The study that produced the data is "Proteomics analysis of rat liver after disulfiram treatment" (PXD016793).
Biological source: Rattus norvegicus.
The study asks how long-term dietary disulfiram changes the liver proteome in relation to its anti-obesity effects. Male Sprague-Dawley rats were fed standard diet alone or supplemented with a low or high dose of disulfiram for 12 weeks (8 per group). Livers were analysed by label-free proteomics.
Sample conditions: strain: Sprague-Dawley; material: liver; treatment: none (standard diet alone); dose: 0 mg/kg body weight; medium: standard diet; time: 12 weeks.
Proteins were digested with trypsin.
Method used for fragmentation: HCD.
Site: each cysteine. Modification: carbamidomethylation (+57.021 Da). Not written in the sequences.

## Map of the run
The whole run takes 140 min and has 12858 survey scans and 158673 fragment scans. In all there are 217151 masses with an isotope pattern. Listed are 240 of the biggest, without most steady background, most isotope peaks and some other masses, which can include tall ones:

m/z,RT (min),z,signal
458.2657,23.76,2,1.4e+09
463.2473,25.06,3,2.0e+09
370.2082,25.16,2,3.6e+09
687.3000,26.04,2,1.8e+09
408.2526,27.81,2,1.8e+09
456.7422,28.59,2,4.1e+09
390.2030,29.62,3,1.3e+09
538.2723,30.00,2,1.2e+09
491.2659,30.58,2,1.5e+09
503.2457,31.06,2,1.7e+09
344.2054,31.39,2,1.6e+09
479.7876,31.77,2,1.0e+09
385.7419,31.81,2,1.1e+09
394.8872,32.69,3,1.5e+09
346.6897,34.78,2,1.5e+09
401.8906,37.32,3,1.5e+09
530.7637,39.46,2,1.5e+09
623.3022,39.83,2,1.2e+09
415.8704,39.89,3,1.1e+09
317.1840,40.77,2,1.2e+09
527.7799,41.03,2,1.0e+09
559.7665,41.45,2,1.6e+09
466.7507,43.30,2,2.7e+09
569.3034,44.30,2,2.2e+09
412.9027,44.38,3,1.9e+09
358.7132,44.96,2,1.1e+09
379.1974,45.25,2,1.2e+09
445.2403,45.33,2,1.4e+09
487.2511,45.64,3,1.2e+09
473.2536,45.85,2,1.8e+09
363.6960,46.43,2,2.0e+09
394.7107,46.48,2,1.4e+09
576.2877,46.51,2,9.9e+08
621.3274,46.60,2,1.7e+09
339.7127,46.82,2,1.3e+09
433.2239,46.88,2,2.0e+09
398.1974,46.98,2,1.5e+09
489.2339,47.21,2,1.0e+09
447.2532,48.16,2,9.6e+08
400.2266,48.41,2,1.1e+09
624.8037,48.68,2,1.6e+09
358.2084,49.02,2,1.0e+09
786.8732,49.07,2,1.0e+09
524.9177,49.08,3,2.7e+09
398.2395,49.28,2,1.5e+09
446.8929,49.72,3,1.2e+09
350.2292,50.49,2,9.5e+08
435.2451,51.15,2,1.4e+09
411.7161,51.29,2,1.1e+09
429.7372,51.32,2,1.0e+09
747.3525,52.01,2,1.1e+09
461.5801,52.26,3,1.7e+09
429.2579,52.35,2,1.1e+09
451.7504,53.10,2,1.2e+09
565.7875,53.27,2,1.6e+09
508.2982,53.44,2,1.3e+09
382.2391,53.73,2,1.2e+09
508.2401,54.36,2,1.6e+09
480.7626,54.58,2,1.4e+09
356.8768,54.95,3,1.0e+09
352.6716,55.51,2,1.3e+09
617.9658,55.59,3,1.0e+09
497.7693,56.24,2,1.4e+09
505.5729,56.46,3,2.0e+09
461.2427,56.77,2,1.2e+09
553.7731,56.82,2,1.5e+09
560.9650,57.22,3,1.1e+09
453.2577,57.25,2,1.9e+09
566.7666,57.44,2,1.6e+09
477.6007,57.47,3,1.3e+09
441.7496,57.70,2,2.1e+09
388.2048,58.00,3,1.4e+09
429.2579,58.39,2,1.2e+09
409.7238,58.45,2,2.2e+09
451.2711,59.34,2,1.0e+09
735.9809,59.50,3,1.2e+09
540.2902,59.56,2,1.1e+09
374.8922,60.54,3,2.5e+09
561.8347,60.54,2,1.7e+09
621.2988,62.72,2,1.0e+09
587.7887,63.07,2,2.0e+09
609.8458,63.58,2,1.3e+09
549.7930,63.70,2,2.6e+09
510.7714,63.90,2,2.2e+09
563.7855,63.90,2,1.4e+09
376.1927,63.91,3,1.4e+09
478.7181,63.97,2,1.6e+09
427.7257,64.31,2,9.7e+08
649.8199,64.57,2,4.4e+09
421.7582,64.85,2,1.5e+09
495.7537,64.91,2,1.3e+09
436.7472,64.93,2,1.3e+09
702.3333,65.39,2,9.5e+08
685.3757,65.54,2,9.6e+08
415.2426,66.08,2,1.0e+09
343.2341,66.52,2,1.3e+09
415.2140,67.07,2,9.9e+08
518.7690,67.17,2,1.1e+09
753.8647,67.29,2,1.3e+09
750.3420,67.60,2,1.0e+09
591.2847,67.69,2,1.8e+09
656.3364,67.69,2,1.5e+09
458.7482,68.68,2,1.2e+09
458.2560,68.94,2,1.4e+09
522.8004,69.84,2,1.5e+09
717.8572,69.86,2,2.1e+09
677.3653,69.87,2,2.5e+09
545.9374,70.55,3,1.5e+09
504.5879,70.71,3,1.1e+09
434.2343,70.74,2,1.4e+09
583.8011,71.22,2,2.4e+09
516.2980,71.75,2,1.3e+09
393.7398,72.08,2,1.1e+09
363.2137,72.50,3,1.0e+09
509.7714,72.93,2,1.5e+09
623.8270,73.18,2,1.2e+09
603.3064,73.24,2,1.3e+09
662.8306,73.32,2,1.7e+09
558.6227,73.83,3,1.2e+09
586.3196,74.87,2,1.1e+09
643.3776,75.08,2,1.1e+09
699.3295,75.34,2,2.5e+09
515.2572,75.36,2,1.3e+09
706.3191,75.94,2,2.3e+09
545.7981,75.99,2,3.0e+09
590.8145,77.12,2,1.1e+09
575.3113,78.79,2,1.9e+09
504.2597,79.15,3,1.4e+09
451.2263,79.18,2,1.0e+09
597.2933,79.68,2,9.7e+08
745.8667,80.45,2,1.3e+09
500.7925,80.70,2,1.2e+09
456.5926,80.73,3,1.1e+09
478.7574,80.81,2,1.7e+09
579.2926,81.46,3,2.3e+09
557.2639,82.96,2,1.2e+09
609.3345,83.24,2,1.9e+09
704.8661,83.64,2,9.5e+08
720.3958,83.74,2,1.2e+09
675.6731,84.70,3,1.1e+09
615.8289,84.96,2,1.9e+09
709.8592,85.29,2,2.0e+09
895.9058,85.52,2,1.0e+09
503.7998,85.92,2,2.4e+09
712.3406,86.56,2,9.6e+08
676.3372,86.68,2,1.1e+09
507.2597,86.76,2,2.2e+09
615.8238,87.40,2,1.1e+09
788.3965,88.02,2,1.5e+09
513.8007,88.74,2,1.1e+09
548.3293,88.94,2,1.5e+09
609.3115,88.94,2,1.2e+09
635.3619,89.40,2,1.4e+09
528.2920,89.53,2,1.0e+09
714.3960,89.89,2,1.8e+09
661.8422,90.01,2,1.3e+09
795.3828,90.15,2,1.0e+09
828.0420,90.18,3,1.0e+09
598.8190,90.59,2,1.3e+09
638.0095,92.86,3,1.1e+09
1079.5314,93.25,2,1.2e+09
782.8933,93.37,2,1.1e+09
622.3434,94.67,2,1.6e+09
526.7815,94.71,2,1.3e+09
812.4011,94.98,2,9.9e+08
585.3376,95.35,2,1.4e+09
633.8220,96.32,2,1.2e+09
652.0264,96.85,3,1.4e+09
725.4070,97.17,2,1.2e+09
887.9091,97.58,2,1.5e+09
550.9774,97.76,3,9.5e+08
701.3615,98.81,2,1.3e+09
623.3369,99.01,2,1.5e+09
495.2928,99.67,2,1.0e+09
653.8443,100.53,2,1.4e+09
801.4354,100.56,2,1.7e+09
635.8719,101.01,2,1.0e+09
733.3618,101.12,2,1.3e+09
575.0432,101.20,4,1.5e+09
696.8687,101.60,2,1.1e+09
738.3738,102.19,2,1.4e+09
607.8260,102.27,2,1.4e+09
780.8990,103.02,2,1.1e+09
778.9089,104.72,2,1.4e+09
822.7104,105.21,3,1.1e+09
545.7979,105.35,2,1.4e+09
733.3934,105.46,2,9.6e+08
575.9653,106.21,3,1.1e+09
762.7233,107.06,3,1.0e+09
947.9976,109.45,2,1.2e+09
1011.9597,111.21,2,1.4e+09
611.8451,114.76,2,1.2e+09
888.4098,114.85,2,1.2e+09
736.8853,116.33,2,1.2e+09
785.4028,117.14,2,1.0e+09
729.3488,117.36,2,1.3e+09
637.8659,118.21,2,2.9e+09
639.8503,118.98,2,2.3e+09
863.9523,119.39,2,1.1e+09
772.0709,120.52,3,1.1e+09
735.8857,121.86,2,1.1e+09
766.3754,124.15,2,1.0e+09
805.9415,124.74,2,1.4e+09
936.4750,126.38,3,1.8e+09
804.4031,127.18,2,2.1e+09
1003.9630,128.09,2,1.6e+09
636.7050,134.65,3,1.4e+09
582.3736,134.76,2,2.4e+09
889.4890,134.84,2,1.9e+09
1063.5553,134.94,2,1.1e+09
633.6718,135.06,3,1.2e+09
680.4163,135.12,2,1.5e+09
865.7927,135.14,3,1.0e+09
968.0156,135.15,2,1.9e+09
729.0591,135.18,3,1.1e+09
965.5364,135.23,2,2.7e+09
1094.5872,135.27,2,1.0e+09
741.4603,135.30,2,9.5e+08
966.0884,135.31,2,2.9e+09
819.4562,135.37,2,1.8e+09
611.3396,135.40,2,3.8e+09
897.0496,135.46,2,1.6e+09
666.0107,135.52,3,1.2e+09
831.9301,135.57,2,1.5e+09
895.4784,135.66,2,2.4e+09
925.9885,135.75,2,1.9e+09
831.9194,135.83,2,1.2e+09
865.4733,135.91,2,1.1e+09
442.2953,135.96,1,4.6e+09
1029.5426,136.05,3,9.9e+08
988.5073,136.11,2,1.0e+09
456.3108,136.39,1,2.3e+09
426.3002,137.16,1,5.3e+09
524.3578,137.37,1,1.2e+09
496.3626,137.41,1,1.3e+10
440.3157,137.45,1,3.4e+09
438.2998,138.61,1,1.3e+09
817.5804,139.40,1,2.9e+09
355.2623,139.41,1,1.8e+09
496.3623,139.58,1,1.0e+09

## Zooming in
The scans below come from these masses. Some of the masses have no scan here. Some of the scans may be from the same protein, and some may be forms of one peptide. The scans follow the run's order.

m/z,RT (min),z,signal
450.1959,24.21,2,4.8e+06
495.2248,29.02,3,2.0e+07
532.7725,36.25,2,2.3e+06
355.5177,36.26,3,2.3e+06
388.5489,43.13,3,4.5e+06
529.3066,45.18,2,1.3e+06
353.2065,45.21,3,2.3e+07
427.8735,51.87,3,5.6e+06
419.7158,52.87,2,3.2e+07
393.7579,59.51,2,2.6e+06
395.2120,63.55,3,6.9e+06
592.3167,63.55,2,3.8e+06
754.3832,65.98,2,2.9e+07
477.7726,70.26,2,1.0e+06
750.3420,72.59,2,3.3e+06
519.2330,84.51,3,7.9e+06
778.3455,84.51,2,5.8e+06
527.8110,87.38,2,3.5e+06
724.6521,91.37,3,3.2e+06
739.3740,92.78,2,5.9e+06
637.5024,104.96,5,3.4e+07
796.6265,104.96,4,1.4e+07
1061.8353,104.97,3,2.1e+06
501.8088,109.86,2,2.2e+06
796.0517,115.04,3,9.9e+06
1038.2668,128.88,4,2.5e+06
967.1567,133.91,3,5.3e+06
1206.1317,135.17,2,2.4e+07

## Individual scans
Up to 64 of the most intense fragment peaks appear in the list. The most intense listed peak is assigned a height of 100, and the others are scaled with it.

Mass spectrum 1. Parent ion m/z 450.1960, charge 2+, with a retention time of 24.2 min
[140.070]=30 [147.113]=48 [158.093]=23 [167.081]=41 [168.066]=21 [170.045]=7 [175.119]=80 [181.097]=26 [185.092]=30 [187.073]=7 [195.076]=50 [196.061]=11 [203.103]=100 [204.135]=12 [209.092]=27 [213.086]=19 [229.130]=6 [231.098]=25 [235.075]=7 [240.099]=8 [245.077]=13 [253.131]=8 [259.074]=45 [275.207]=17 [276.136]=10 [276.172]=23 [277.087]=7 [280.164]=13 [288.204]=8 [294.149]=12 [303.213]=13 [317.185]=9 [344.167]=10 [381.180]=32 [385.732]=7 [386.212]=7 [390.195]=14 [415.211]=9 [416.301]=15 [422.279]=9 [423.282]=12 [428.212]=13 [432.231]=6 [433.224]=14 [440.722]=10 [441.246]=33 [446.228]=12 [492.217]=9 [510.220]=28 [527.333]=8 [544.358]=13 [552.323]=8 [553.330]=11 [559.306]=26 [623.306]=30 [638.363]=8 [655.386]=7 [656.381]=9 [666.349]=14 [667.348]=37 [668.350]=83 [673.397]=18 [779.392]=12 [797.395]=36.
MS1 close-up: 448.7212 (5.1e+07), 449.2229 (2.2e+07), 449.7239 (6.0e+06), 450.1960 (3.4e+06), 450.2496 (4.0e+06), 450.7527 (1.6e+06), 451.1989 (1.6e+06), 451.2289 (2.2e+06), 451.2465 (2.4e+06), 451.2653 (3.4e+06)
Identified fragments: {"147.113": "y1", "213.086": "b2-CH4SO", "259.074": "b2-H2O", "276.136": "y2-H2O", "277.087": "b2", "294.149": "y2", "381.180": "y3", "492.217": "y4-H2O", "510.220": "y4", "559.306": "y5-CH4SO", "623.306": "y5"}
Sequences that fit:
#1 EM[Oxidation]IESM[Oxidation]K, 99%
Source protein: proton-translocating NAD(P)(+) transhydrogenase (Nnt, A0A8I6A0P0)

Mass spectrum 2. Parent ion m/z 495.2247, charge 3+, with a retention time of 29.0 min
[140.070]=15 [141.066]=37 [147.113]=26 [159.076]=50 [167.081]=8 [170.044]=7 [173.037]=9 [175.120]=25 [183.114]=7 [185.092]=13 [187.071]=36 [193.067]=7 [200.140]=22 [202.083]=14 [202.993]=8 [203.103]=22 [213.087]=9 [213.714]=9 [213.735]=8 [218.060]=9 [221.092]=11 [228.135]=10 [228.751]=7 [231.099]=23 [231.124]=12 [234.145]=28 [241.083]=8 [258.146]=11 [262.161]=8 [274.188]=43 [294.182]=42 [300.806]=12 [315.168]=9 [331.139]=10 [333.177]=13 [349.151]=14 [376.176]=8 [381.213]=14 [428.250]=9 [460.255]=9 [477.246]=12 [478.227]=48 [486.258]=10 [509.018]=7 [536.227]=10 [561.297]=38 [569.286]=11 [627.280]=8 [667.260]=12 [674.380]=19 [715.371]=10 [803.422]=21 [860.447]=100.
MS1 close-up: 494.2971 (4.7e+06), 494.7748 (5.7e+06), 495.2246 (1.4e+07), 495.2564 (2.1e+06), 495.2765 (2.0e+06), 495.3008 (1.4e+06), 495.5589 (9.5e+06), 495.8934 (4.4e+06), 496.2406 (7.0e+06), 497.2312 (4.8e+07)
Identified fragments: -
Sequences that fit: unassigned

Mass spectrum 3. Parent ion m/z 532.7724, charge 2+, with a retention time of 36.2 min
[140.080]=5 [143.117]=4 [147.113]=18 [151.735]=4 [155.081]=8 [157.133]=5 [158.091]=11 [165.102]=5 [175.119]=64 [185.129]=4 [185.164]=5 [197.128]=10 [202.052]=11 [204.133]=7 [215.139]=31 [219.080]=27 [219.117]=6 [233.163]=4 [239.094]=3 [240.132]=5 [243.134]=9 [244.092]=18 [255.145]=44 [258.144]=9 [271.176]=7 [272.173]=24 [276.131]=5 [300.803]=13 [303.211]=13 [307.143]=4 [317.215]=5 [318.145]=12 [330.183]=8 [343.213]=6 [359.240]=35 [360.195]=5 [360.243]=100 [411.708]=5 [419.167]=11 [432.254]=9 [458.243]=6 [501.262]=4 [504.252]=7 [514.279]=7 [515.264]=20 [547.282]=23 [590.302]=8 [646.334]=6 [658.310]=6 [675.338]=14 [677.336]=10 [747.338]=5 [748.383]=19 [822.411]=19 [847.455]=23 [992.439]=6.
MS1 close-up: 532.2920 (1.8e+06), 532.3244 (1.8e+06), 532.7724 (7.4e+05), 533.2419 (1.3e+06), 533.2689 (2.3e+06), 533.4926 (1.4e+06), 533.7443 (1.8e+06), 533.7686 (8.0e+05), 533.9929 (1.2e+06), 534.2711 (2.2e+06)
Identified fragments: {"158.091": "y1-NH3", "175.119": "y1", "215.139": "a2", "243.134": "b2", "303.211": "y2", "411.708": "y6++", "432.254": "y3", "547.282": "y4", "658.310": "y5-NH3", "675.338": "y5", "822.411": "y6"}
Sequences that fit:
#1 EIFQN[Deamidated]EKR, 98%
Source protein: proton-translocating NAD(P)(+) transhydrogenase (Nnt, A0A8I6A0P0)

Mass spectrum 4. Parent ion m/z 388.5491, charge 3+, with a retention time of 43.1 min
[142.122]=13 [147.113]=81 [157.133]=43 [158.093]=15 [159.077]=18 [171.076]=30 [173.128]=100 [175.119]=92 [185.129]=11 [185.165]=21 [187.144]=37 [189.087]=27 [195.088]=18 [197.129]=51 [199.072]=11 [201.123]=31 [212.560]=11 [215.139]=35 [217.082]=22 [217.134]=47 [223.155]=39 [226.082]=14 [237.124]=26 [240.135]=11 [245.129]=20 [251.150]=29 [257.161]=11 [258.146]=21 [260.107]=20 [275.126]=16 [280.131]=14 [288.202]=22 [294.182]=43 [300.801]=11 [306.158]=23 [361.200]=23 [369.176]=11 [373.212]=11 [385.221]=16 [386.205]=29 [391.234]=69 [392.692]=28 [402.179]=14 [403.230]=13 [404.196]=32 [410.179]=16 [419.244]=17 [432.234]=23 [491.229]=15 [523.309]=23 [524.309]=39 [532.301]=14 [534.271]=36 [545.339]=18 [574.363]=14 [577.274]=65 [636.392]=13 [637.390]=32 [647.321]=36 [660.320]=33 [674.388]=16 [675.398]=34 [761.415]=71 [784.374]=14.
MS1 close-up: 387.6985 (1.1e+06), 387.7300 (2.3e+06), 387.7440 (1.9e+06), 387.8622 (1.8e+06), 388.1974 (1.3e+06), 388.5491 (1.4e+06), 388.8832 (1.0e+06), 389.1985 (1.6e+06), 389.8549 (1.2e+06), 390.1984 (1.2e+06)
Identified fragments: {"147.113": "y1", "223.155": "a2", "251.150": "b2", "294.182": "y2", "391.234": "y3", "660.320": "b6"}
Sequences that fit:
#1 LHHGTNIPFK, 99%
Source protein: Ragulator complex protein LAMTOR4 (Lamtor4, D4AD29)

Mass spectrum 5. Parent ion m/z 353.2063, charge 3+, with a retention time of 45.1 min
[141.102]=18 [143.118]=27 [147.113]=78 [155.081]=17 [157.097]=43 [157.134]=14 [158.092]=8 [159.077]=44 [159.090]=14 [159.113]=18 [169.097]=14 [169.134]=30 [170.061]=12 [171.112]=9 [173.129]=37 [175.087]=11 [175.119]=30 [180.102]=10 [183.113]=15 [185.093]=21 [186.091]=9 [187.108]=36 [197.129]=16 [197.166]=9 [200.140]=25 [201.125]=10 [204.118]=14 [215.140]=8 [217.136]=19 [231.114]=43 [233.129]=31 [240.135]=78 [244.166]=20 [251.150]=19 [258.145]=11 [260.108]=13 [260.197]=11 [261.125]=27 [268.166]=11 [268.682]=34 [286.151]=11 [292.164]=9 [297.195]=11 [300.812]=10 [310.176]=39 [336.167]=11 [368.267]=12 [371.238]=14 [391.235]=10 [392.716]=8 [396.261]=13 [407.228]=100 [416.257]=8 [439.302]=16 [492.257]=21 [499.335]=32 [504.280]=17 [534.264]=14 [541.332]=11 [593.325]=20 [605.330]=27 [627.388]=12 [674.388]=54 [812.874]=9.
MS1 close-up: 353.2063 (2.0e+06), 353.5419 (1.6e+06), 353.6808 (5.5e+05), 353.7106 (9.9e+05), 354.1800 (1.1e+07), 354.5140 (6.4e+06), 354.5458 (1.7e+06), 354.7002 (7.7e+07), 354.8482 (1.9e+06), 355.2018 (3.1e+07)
Identified fragments: {"147.113": "y1", "157.097": "a2", "185.093": "b2", "204.118": "y3++", "268.166": "y7+++", "292.164": "y2-H2O", "310.176": "y2", "396.261": "internal-KPGI", "407.228": "y3", "674.388": "y6"}
Sequences that fit:
#1 SPAKPGIPYK, 95%
Source protein: proton-translocating NAD(P)(+) transhydrogenase (Nnt, A0A8I6A0P0)

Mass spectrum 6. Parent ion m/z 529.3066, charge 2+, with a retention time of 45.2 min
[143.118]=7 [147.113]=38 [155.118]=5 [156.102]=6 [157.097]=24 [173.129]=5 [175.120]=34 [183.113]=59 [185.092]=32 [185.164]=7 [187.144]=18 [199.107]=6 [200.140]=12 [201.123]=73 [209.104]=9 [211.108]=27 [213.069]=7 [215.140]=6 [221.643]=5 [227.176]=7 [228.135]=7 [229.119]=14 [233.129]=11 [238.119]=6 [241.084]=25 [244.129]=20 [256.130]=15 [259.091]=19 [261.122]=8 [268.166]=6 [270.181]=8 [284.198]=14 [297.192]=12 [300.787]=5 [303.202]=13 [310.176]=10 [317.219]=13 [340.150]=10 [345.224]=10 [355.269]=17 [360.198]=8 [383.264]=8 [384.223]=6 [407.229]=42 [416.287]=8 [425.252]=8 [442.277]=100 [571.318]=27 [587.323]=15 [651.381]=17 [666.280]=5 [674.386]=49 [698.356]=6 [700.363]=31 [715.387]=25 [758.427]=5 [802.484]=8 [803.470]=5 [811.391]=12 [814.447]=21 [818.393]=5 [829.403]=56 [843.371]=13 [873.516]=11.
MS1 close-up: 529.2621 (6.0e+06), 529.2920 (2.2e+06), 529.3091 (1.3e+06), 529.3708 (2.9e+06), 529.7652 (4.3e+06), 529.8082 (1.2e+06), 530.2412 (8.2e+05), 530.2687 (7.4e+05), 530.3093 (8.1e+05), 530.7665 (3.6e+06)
Same neutral mass as scan 5, at another charge and at about the same time. The peaks in common include scan 5's b2, y1, y2, y3 and y6.
Identified fragments: {"147.113": "y1", "157.097": "a2", "185.092": "b2", "228.135": "a3", "238.119": "b3-H2O", "256.130": "b3", "268.166": "internal-PGI", "297.192": "internal-PAK", "310.176": "y2", "384.223": "b4", "407.229": "y3", "651.381": "b7", "674.386": "y6", "802.484": "y7", "873.516": "y8"}
Sequences that fit:
#1 SPAKPGIPYK, 99%
Source protein: proton-translocating NAD(P)(+) transhydrogenase (Nnt, A0A8I6A0P0)

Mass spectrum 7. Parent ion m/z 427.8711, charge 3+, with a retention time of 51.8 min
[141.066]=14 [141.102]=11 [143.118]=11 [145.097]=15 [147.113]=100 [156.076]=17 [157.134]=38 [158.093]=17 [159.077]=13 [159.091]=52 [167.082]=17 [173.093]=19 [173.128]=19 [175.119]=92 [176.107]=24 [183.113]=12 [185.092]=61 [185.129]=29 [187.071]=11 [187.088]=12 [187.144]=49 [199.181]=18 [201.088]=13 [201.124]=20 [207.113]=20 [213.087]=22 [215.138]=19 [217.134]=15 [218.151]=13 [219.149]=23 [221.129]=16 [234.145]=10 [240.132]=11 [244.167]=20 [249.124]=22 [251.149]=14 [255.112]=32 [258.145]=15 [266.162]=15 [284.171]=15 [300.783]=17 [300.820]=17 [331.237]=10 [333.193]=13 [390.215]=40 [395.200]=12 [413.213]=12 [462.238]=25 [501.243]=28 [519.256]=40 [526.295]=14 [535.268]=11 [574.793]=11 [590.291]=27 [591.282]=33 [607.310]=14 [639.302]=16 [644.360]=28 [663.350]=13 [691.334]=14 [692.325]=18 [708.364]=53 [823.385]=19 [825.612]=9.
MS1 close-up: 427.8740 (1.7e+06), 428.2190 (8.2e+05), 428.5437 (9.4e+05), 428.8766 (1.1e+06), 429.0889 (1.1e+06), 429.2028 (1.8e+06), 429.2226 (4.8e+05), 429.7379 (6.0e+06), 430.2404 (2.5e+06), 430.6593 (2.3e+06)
Identified fragments: {"147.113": "y1", "185.092": "a2", "207.113": "y3++", "213.087": "b2", "266.162": "y2-H2O", "284.171": "y2", "395.200": "y3-H2O", "413.213": "y3", "526.295": "y4", "535.268": "y8++", "574.793": "y9-H2O++", "663.350": "y5", "823.385": "y6"}
Sequences that fit:
#1 DPFVCHIEHK, 99%
Source protein: Zinc-alpha-2-glycoprotein (Azgp1, Q63678)

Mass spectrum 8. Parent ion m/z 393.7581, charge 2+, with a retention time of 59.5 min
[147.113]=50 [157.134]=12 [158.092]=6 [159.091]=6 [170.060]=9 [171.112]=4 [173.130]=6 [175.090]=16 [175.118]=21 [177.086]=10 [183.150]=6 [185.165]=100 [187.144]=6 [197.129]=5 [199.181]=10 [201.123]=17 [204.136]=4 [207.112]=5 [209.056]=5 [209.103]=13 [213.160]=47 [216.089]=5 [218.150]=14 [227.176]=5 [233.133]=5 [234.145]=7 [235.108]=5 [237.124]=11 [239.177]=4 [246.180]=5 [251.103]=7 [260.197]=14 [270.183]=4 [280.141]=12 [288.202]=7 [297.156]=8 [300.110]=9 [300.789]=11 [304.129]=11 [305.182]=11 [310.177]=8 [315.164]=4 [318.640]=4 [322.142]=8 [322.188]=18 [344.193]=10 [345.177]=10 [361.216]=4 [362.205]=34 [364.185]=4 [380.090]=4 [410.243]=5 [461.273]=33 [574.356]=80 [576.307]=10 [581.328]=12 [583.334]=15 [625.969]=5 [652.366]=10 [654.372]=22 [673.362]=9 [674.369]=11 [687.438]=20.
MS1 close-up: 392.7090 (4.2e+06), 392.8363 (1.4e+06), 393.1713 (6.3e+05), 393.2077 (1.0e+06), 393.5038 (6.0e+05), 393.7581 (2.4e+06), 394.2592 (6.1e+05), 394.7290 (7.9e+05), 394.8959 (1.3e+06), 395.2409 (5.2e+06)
Identified fragments: {"147.113": "y1", "185.165": "a2", "199.181": "internal-LL-CO", "201.123": "y2-NH3", "213.160": "b2", "218.150": "y2", "227.176": "internal-LL", "270.183": "internal-LVG", "305.182": "y3", "315.164": "internal-VGSA", "344.193": "y4-H2O", "345.177": "y4-NH3", "362.205": "y4", "461.273": "y5", "574.356": "y6", "687.438": "y7"}
Sequences that fit:
#1 VLLVGSAK, 99%
Source protein: tryptophan--tRNA ligase (Wars2, F1M8H2)

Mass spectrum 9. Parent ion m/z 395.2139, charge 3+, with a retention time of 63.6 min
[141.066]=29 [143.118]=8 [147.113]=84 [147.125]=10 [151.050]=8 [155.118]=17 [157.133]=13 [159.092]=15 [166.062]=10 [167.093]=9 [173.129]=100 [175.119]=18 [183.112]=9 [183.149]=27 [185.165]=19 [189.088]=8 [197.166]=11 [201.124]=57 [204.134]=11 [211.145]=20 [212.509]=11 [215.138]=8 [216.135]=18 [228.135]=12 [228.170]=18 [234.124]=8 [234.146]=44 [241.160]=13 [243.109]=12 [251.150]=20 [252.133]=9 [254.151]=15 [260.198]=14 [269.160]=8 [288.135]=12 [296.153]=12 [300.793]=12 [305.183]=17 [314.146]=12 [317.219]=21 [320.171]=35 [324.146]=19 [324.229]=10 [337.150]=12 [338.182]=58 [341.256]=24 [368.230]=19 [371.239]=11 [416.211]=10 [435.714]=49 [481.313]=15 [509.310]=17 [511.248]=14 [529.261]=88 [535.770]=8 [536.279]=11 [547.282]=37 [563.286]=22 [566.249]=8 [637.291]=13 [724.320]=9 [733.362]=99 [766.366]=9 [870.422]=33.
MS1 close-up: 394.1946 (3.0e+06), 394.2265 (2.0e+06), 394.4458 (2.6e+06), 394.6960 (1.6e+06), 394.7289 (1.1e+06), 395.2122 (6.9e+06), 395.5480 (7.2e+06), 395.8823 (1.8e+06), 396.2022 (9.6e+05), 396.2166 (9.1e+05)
Identified fragments: {"147.113": "y1", "159.092": "imm(W)", "173.129": "a2", "183.112": "b2-H2O", "201.124": "b2", "216.135": "y2-H2O", "234.146": "y2", "243.109": "internal-NQ", "251.150": "internal-LH", "296.153": "internal-HW-CO", "305.183": "y3", "314.146": "internal-NQA", "320.171": "internal-SLH-H2O", "324.146": "internal-HW", "338.182": "internal-SLH", "416.211": "y4-NH3", "435.714": "y7++", "535.770": "y9++", "547.282": "y5", "566.249": "internal-HWNQ", "733.362": "y6", "870.422": "y7"}
Sequences that fit:
#1 ISLHWNQASK, 99%
Source protein: Zinc-alpha-2-glycoprotein (Azgp1, Q63678)

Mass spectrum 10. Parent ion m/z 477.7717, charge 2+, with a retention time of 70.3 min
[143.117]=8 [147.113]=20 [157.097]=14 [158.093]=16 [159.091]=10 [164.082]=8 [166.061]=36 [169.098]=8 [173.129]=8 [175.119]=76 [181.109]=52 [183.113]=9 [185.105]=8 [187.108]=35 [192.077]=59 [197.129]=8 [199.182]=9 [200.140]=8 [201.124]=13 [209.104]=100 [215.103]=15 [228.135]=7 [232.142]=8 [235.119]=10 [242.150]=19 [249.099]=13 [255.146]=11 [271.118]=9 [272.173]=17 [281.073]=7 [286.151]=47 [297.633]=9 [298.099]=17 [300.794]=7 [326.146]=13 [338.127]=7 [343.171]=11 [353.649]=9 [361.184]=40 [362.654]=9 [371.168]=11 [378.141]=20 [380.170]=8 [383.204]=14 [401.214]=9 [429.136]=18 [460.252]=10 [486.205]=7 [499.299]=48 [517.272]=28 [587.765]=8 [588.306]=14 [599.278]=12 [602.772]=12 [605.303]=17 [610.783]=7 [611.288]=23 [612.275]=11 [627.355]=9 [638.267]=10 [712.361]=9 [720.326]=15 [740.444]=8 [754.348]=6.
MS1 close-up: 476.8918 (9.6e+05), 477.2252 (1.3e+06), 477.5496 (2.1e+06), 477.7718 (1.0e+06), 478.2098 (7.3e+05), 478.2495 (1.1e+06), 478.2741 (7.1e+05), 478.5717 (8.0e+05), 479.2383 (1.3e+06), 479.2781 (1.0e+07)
Identified fragments: {"158.093": "y1-NH3", "175.119": "y1", "187.108": "a2", "215.103": "b2", "499.299": "y4", "627.355": "y5", "740.444": "y6"}
Sequences that fit:
#1 DVLQPLNR, 75%
#2 none of these, 25%
Source protein: SH3 domain-binding protein 1 (Sh3bp1, D3ZFJ3), if the peptide is right

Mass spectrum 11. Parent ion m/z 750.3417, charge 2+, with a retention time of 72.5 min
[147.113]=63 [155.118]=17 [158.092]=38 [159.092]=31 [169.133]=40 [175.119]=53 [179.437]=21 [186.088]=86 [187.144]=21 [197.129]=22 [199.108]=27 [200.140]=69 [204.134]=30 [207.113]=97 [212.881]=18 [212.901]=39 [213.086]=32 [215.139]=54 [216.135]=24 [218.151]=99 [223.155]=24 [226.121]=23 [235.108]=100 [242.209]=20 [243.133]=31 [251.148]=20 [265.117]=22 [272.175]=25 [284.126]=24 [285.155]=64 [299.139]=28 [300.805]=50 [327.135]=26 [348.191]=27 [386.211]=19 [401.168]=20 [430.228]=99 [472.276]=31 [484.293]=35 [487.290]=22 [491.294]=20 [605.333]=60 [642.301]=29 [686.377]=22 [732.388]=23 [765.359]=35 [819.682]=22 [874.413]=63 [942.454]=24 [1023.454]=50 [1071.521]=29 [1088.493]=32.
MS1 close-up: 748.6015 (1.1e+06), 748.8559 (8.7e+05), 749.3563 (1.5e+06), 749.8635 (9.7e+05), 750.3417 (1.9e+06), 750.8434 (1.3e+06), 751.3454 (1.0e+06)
Identified fragments: {"147.113": "y1", "207.113": "a2", "235.108": "b2", "348.191": "b3", "605.333": "y5", "765.359": "y6", "1023.454": "y8", "1088.493": "y9-CH4SO"}
Sequences that fit:
#1 AYLEEECPTM[Oxidation]LK, 85%
#2 none of these, 15%
Source protein: Zinc-alpha-2-glycoprotein (Azgp1, Q63678)

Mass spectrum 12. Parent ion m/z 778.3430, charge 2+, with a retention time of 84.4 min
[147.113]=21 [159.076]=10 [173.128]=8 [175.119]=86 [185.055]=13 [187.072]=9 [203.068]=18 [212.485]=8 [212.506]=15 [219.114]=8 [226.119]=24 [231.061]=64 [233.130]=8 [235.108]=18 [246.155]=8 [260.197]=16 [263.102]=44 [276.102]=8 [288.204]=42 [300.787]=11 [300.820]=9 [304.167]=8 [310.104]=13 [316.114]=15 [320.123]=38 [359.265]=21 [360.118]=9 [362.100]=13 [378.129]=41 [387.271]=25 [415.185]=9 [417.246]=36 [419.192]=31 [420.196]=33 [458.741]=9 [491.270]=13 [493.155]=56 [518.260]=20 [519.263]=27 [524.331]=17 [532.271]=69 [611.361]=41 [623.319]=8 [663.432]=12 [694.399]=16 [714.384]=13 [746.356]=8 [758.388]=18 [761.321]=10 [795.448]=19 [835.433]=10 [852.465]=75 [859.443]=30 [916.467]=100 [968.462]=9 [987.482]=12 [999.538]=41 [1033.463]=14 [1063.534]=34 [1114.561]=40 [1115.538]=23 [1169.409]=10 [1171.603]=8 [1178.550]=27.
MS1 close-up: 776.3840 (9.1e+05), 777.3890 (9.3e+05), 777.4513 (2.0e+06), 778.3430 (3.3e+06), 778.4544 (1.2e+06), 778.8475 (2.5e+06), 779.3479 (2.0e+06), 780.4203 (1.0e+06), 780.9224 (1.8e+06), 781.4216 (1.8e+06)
Identified fragments: {"159.076": "internal-GT", "175.119": "y1", "203.068": "a2", "231.061": "b2", "235.108": "internal-DF-CO", "263.102": "internal-DF", "288.204": "y2", "320.123": "internal-DFG", "360.118": "b3-H2O", "378.129": "b3", "387.271": "y3", "458.741": "y8++", "493.155": "b4", "524.331": "y4", "532.271": "y9++", "611.361": "y5", "694.399": "y6-CH4SO", "795.448": "y7-CH4SO", "852.465": "y8-CH4SO", "859.443": "y7", "916.467": "y8", "999.538": "y9-CH4SO", "1063.534": "y9", "1114.561": "y10-CH4SO", "1169.409": "b10", "1178.550": "y10"}
Sequences that fit:
#1 DDFDFGTM[Oxidation]SHVIR, 99%
Source protein: proton-translocating NAD(P)(+) transhydrogenase (Nnt, A0A8I6A0P0)

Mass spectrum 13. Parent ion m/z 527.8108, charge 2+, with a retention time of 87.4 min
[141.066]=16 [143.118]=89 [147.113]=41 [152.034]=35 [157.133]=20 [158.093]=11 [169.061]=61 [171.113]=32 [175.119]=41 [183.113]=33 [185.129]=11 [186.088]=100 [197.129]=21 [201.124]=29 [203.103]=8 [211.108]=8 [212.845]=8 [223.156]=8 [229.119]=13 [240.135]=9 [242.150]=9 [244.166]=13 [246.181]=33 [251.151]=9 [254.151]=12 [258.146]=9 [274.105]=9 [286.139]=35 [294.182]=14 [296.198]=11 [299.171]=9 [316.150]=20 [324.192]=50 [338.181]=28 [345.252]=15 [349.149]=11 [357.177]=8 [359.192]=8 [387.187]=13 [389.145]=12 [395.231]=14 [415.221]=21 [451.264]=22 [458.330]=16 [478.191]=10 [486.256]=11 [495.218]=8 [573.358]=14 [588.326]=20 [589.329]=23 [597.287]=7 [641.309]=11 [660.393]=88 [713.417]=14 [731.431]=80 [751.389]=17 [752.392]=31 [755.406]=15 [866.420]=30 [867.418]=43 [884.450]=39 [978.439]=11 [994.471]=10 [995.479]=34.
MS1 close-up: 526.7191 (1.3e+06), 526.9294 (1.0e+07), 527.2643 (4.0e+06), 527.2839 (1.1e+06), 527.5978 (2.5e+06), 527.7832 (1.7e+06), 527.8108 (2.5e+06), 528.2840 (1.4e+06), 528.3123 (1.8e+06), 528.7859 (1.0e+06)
Identified fragments: {"147.113": "y1", "183.113": "a2", "211.108": "b2", "246.181": "y2", "274.105": "internal-ASD", "296.198": "a3", "316.150": "internal-SDL", "324.192": "b3", "345.252": "y3", "387.187": "internal-LASD", "395.231": "b4", "415.221": "internal-SDLV", "458.330": "y4", "573.358": "y5", "597.287": "b6", "660.393": "y6", "713.417": "y7-H2O", "731.431": "y7"}
Sequences that fit:
#1 [Glu->pyro-Glu]-EVLASDLVVK, 70%
#2 none of these, 30%
Source protein: proton-translocating NAD(P)(+) transhydrogenase (Nnt, A0A8I6A0P0), if the peptide is right

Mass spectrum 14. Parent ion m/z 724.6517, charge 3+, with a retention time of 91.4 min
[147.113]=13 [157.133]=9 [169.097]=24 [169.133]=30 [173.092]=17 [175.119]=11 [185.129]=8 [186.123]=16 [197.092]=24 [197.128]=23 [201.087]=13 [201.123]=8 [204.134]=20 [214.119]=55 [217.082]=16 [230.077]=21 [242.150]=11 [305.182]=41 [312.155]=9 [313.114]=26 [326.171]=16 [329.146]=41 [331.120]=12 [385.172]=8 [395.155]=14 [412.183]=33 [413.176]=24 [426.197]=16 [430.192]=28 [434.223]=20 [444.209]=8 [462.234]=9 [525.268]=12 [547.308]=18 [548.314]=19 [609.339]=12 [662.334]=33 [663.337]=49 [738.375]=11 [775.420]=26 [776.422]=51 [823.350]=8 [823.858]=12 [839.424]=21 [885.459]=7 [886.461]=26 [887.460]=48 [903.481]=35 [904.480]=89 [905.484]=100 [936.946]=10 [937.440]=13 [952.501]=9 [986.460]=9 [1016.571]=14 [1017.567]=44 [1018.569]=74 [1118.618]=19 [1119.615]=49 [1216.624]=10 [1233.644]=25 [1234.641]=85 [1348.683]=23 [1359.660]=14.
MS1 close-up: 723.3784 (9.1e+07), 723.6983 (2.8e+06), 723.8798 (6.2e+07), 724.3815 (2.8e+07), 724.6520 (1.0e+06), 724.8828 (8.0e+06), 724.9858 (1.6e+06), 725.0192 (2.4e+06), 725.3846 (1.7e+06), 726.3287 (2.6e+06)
Identified fragments: {"147.113": "y1", "173.092": "a2", "201.087": "b2", "462.234": "y3", "823.350": "y13++", "823.858": "y13++ isotope"}
Sequences that fit:
#1 AEPVEPWSHVEGM[Oxidation]EDWEK as its M+1 isotope, 25%
#2 none of these, 75%
Source protein: Zinc-alpha-2-glycoprotein (Azgp1, Q63678), if the peptide is right

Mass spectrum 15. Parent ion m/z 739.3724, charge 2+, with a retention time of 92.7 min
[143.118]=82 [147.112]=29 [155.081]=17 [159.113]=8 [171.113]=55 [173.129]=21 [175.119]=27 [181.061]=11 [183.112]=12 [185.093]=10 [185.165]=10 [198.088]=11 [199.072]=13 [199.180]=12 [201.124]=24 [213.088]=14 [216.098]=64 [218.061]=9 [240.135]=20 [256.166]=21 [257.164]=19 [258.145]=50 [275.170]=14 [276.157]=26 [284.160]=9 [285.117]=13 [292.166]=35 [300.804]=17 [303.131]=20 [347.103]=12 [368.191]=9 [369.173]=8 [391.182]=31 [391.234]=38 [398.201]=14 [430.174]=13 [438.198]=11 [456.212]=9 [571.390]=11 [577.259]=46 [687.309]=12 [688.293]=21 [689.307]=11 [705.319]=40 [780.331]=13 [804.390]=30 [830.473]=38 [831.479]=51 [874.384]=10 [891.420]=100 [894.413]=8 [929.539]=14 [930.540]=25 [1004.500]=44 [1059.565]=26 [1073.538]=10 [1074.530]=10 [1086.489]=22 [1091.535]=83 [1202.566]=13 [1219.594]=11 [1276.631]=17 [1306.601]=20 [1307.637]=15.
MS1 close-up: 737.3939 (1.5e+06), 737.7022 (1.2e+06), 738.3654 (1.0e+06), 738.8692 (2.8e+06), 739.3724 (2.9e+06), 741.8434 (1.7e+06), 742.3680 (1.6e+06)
Identified fragments: {"143.118": "a2", "147.112": "y1", "171.113": "b2", "173.129": "internal-LS-CO", "183.112": "internal-LS-H2O", "198.088": "internal-SQ-H2O", "201.124": "internal-LS", "216.098": "internal-SQ", "240.135": "b3-H2O", "258.145": "b3", "276.157": "y2", "285.117": "internal-SQS-H2O", "303.131": "internal-SQS", "368.191": "b4-H2O", "369.173": "b4-NH3", "391.182": "y3", "430.174": "internal-QWD", "456.212": "b5-NH3", "577.259": "y4", "687.309": "y5-H2O", "688.293": "y5-NH3", "705.319": "y5", "804.390": "y6", "874.384": "y7-NH3", "891.420": "y7", "1004.500": "y8", "1091.535": "y9", "1202.566": "y10-NH3", "1219.594": "y10"}
Sequences that fit:
#1 GLSQSLSVQWDEK as its M+1 isotope, 99%
Source protein: Zinc-alpha-2-glycoprotein (Azgp1, Q63678)

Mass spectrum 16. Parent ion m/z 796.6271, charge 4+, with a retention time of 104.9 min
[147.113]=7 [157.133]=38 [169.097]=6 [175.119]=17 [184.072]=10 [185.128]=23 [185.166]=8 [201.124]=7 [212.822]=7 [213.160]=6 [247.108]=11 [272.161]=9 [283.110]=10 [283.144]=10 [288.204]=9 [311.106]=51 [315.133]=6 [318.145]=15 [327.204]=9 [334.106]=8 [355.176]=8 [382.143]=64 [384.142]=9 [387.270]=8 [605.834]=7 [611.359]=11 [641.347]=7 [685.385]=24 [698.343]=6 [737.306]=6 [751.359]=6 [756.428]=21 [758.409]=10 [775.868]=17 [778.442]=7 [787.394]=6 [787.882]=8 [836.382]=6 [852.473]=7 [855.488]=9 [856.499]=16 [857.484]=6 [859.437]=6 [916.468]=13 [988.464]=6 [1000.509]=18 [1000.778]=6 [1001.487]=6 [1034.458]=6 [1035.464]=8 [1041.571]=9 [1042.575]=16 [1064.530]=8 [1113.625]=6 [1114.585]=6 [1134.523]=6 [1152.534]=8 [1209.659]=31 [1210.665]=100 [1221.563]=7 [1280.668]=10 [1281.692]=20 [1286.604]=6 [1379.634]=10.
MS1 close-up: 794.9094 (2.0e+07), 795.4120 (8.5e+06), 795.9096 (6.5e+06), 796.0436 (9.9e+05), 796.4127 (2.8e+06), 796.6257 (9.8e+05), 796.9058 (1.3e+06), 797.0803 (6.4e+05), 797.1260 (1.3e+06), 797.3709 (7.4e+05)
Against scan 12, this peptide measures about 1627.81 Da heavier. Shared peaks include scan 12's y1, y2, y3, y5, y7 and y8.
Identified fragments: {"157.133": "a2", "175.119": "y1", "185.128": "b2", "272.161": "b3", "288.204": "y2", "355.176": "y9+++", "387.270": "y3", "611.359": "y5", "758.409": "y6", "852.473": "y8-CH4SO", "859.437": "y7", "916.468": "y8", "988.464": "b9", "1134.523": "b19++", "1286.604": "y21++"}
Sequences that fit:
#1 AISPDKDNFHFEVKDDFDFGTM[Oxidation]SHVIR, 90%
Source protein: proton-translocating NAD(P)(+) transhydrogenase (Nnt, A0A8I6A0P0)

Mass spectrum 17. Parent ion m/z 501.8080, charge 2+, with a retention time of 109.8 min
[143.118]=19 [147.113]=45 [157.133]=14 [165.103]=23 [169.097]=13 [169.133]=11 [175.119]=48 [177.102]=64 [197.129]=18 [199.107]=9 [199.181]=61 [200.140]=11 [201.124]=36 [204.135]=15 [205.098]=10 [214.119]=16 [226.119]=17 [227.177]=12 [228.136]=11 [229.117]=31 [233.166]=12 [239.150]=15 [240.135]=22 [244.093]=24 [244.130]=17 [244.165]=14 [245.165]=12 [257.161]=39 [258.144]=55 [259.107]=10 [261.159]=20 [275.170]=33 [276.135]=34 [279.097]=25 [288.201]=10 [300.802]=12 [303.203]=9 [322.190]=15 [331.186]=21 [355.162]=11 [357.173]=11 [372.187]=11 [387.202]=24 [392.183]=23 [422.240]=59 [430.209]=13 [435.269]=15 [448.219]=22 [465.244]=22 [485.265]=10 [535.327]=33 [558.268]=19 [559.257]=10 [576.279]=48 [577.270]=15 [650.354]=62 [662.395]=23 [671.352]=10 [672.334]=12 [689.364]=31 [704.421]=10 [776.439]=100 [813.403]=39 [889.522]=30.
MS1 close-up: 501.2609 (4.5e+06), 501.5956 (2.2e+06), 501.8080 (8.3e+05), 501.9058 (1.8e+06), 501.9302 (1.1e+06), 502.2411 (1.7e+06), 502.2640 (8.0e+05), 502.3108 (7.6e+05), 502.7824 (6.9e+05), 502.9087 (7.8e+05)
Identified fragments: {"175.119": "y1", "199.181": "a2", "227.177": "b2", "322.190": "y2", "435.269": "y3", "662.395": "y5", "776.439": "y6", "889.522": "y7"}
Sequences that fit:
#1 ILNNLLFR, 98%
Source protein: Receptor (chemosensory) transporter protein 3 (Rtp3, D4A1N0)

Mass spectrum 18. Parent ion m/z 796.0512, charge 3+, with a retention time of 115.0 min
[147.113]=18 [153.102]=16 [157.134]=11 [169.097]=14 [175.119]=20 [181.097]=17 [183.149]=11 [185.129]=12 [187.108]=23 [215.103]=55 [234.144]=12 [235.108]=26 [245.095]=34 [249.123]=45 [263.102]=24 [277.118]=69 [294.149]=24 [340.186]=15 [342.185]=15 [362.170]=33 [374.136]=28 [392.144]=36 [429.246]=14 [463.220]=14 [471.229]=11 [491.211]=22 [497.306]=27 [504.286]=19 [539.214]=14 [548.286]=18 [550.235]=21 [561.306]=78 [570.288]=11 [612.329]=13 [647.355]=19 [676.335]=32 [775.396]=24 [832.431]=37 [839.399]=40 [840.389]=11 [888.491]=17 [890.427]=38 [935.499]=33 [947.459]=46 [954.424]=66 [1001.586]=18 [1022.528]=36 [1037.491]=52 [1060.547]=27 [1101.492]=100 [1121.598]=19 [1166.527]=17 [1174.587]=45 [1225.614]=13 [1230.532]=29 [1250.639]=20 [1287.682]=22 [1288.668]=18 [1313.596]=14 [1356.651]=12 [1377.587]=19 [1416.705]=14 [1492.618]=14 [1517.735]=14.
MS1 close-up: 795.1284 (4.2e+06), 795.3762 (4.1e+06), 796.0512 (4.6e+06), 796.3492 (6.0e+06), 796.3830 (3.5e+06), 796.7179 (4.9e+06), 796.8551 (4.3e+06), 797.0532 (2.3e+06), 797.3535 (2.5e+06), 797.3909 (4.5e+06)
Identified fragments: {"175.119": "y1", "181.097": "b2-CH4SO", "245.095": "b2", "374.136": "b3", "548.286": "y4", "550.235": "b10++", "647.355": "y5", "832.431": "y7", "947.459": "y8", "1060.547": "y9", "1174.587": "y10", "1287.682": "y11", "1416.705": "y12", "1517.735": "y13"}
Sequences that fit:
#1 PM[Oxidation]EISGTHTEINLDNAVEMIR, 95%
Source protein: proton-translocating NAD(P)(+) transhydrogenase (Nnt, A0A8I6A0P0)

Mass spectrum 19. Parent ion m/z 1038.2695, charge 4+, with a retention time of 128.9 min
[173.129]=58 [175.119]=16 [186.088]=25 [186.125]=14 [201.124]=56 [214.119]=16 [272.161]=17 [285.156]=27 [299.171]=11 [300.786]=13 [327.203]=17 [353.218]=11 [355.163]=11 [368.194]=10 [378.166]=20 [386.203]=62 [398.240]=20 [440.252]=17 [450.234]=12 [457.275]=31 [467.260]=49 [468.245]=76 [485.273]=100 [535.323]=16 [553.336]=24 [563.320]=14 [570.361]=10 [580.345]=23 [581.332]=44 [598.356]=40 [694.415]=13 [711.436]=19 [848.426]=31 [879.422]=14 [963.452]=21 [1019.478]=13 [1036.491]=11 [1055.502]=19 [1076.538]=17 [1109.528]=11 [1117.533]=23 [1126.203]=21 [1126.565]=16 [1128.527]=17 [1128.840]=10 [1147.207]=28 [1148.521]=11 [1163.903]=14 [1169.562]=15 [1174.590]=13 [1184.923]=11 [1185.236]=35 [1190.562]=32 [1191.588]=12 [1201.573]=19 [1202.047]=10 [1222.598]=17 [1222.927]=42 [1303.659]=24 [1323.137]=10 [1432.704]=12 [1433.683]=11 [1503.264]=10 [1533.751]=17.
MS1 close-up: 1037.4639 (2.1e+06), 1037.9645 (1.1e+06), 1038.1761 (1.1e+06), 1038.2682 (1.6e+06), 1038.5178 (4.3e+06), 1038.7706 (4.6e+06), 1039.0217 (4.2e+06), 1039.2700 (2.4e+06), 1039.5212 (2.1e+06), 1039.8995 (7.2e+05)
Identified fragments: {"173.129": "a2", "175.119": "y1", "186.088": "internal-AN", "186.125": "internal-GK", "201.124": "b2", "214.119": "internal-NV", "272.161": "b3", "285.156": "internal-ANV", "299.171": "internal-LAN", "327.203": "internal-NVI", "368.194": "b4-H2O", "386.203": "b4", "398.240": "internal-LANV", "457.275": "a5", "467.260": "b5-H2O", "468.245": "b5-NH3", "485.273": "b5", "570.361": "a6", "580.345": "b6-H2O", "581.332": "b6-NH3", "598.356": "b6", "694.415": "b7-NH3", "711.436": "b7", "848.426": "y7", "963.452": "y8", "1076.538": "y9", "1147.207": "y33+++", "1169.562": "y21-CH4SO++", "1190.562": "y10", "1201.573": "y21++", "1222.598": "y35+++", "1222.927": "y35+++ isotope", "1303.659": "y11", "1432.704": "y12", "1533.751": "y13"}
Sequences that fit:
#1 SLANVILGGYGTTSTAGGKPM[Oxidation]EISGTHTEINLDNAVEM[Oxidation]IR, 90%
Source protein: proton-translocating NAD(P)(+) transhydrogenase (Nnt, A0A8I6A0P0)

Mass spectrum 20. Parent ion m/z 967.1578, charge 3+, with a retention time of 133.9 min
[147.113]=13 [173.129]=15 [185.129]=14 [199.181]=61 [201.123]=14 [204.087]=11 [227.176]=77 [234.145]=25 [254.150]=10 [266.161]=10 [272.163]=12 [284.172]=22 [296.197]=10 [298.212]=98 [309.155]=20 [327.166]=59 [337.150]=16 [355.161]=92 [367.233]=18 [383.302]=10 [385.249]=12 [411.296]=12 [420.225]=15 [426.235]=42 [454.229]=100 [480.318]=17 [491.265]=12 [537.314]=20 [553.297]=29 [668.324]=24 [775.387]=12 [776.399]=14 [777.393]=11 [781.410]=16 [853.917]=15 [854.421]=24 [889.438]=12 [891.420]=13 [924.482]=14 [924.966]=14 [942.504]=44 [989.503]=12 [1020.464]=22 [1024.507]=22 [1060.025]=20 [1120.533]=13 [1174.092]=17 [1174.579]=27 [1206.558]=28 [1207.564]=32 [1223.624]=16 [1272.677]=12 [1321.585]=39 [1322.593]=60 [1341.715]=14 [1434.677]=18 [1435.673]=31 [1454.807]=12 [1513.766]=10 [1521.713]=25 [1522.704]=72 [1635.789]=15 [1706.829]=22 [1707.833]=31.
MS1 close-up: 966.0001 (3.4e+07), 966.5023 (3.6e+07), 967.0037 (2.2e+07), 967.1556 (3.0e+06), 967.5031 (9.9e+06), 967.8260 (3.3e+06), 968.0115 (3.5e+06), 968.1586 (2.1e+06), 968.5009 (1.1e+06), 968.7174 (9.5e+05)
Identified fragments: {"147.113": "y1", "266.161": "y2-H2O", "284.172": "y2", "298.212": "internal-VVV", "327.166": "a4", "337.150": "b4-H2O", "355.161": "b4", "426.235": "a5", "454.229": "b5", "553.297": "b6", "668.324": "b7", "781.410": "b8", "942.504": "y8", "1024.507": "y19++", "1060.025": "y20++", "1174.092": "y22++", "1223.624": "y23++"}
Sequences that fit:
#1 [Glu->pyro-Glu]-EGSVVVDLAAEAGGNFETTKPGELYVHK, 40%
#2 none of these, 60%
Source protein: proton-translocating NAD(P)(+) transhydrogenase (Nnt, A0A8I6A0P0), if the peptide is right

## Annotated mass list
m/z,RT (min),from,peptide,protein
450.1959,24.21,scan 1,EM[Oxidation]IESM[Oxidation]K,Nnt
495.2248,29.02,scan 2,unknown,-
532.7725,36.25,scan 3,EIFQN[Deamidated]EKR,Nnt
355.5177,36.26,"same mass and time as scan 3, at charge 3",EIFQN[Deamidated]EKR,Nnt
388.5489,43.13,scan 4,LHHGTNIPFK,Lamtor4
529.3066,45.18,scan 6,SPAKPGIPYK,Nnt
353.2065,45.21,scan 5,SPAKPGIPYK,Nnt
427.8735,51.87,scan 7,DPFVCHIEHK,Azgp1
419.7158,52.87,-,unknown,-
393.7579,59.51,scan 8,VLLVGSAK,Wars2
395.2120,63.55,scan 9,ISLHWNQASK,Azgp1
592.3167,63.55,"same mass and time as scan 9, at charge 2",ISLHWNQASK,Azgp1
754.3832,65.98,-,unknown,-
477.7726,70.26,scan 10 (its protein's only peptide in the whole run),DVLQPLNR (uncertain),"Sh3bp1, if the peptide is right (rests on one peptide)"
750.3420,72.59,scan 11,AYLEEECPTM[Oxidation]LK,Azgp1
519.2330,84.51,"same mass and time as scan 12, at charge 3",DDFDFGTM[Oxidation]SHVIR,Nnt
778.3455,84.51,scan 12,DDFDFGTM[Oxidation]SHVIR,Nnt
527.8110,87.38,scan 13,[Glu->pyro-Glu]-EVLASDLVVK (uncertain),"Nnt, if the peptide is right"
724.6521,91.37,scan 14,AEPVEPWSHVEGM[Oxidation]EDWEK as its M+1 isotope (only a guess),"Azgp1, if the peptide is right"
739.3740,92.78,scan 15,GLSQSLSVQWDEK as its M+1 isotope,Azgp1
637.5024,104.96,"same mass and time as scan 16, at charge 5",AISPDKDNFHFEVKDDFDFGTM[Oxidation]SHVIR,Nnt
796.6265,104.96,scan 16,AISPDKDNFHFEVKDDFDFGTM[Oxidation]SHVIR,Nnt
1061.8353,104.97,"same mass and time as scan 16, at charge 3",AISPDKDNFHFEVKDDFDFGTM[Oxidation]SHVIR,Nnt
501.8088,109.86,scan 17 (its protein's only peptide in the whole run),ILNNLLFR,Rtp3 (rests on one peptide)
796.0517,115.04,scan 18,PM[Oxidation]EISGTHTEINLDNAVEMIR,Nnt
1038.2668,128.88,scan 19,SLANVILGGYGTTSTAGGKPM[Oxidation]EISGTHTEINLDNAVEM[Oxidation]IR,Nnt
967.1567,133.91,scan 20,[Glu->pyro-Glu]-EGSVVVDLAAEAGGNFETTKPGELYVHK (only a guess),"Nnt, if the peptide is right"
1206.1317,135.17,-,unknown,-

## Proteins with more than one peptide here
- Scans 1, 3, 5, 6, 12, 16, 18 and 19: 7 peptides of proton-translocating NAD(P)(+) transhydrogenase (Nnt, A0A8I6A0P0). These scans cover residues 101-110, 119-126, 387-393, 453-479 and 938-977 of its 1141 residues. Scans 13 and 20 may belong here too.
- Scans 7, 9, 11 and 15: 4 peptides of Zinc-alpha-2-glycoprotein (Azgp1, Q63678). These scans cover residues 175-186, 230-239 and 271-293 of its 296 residues. Scan 14 may belong here too.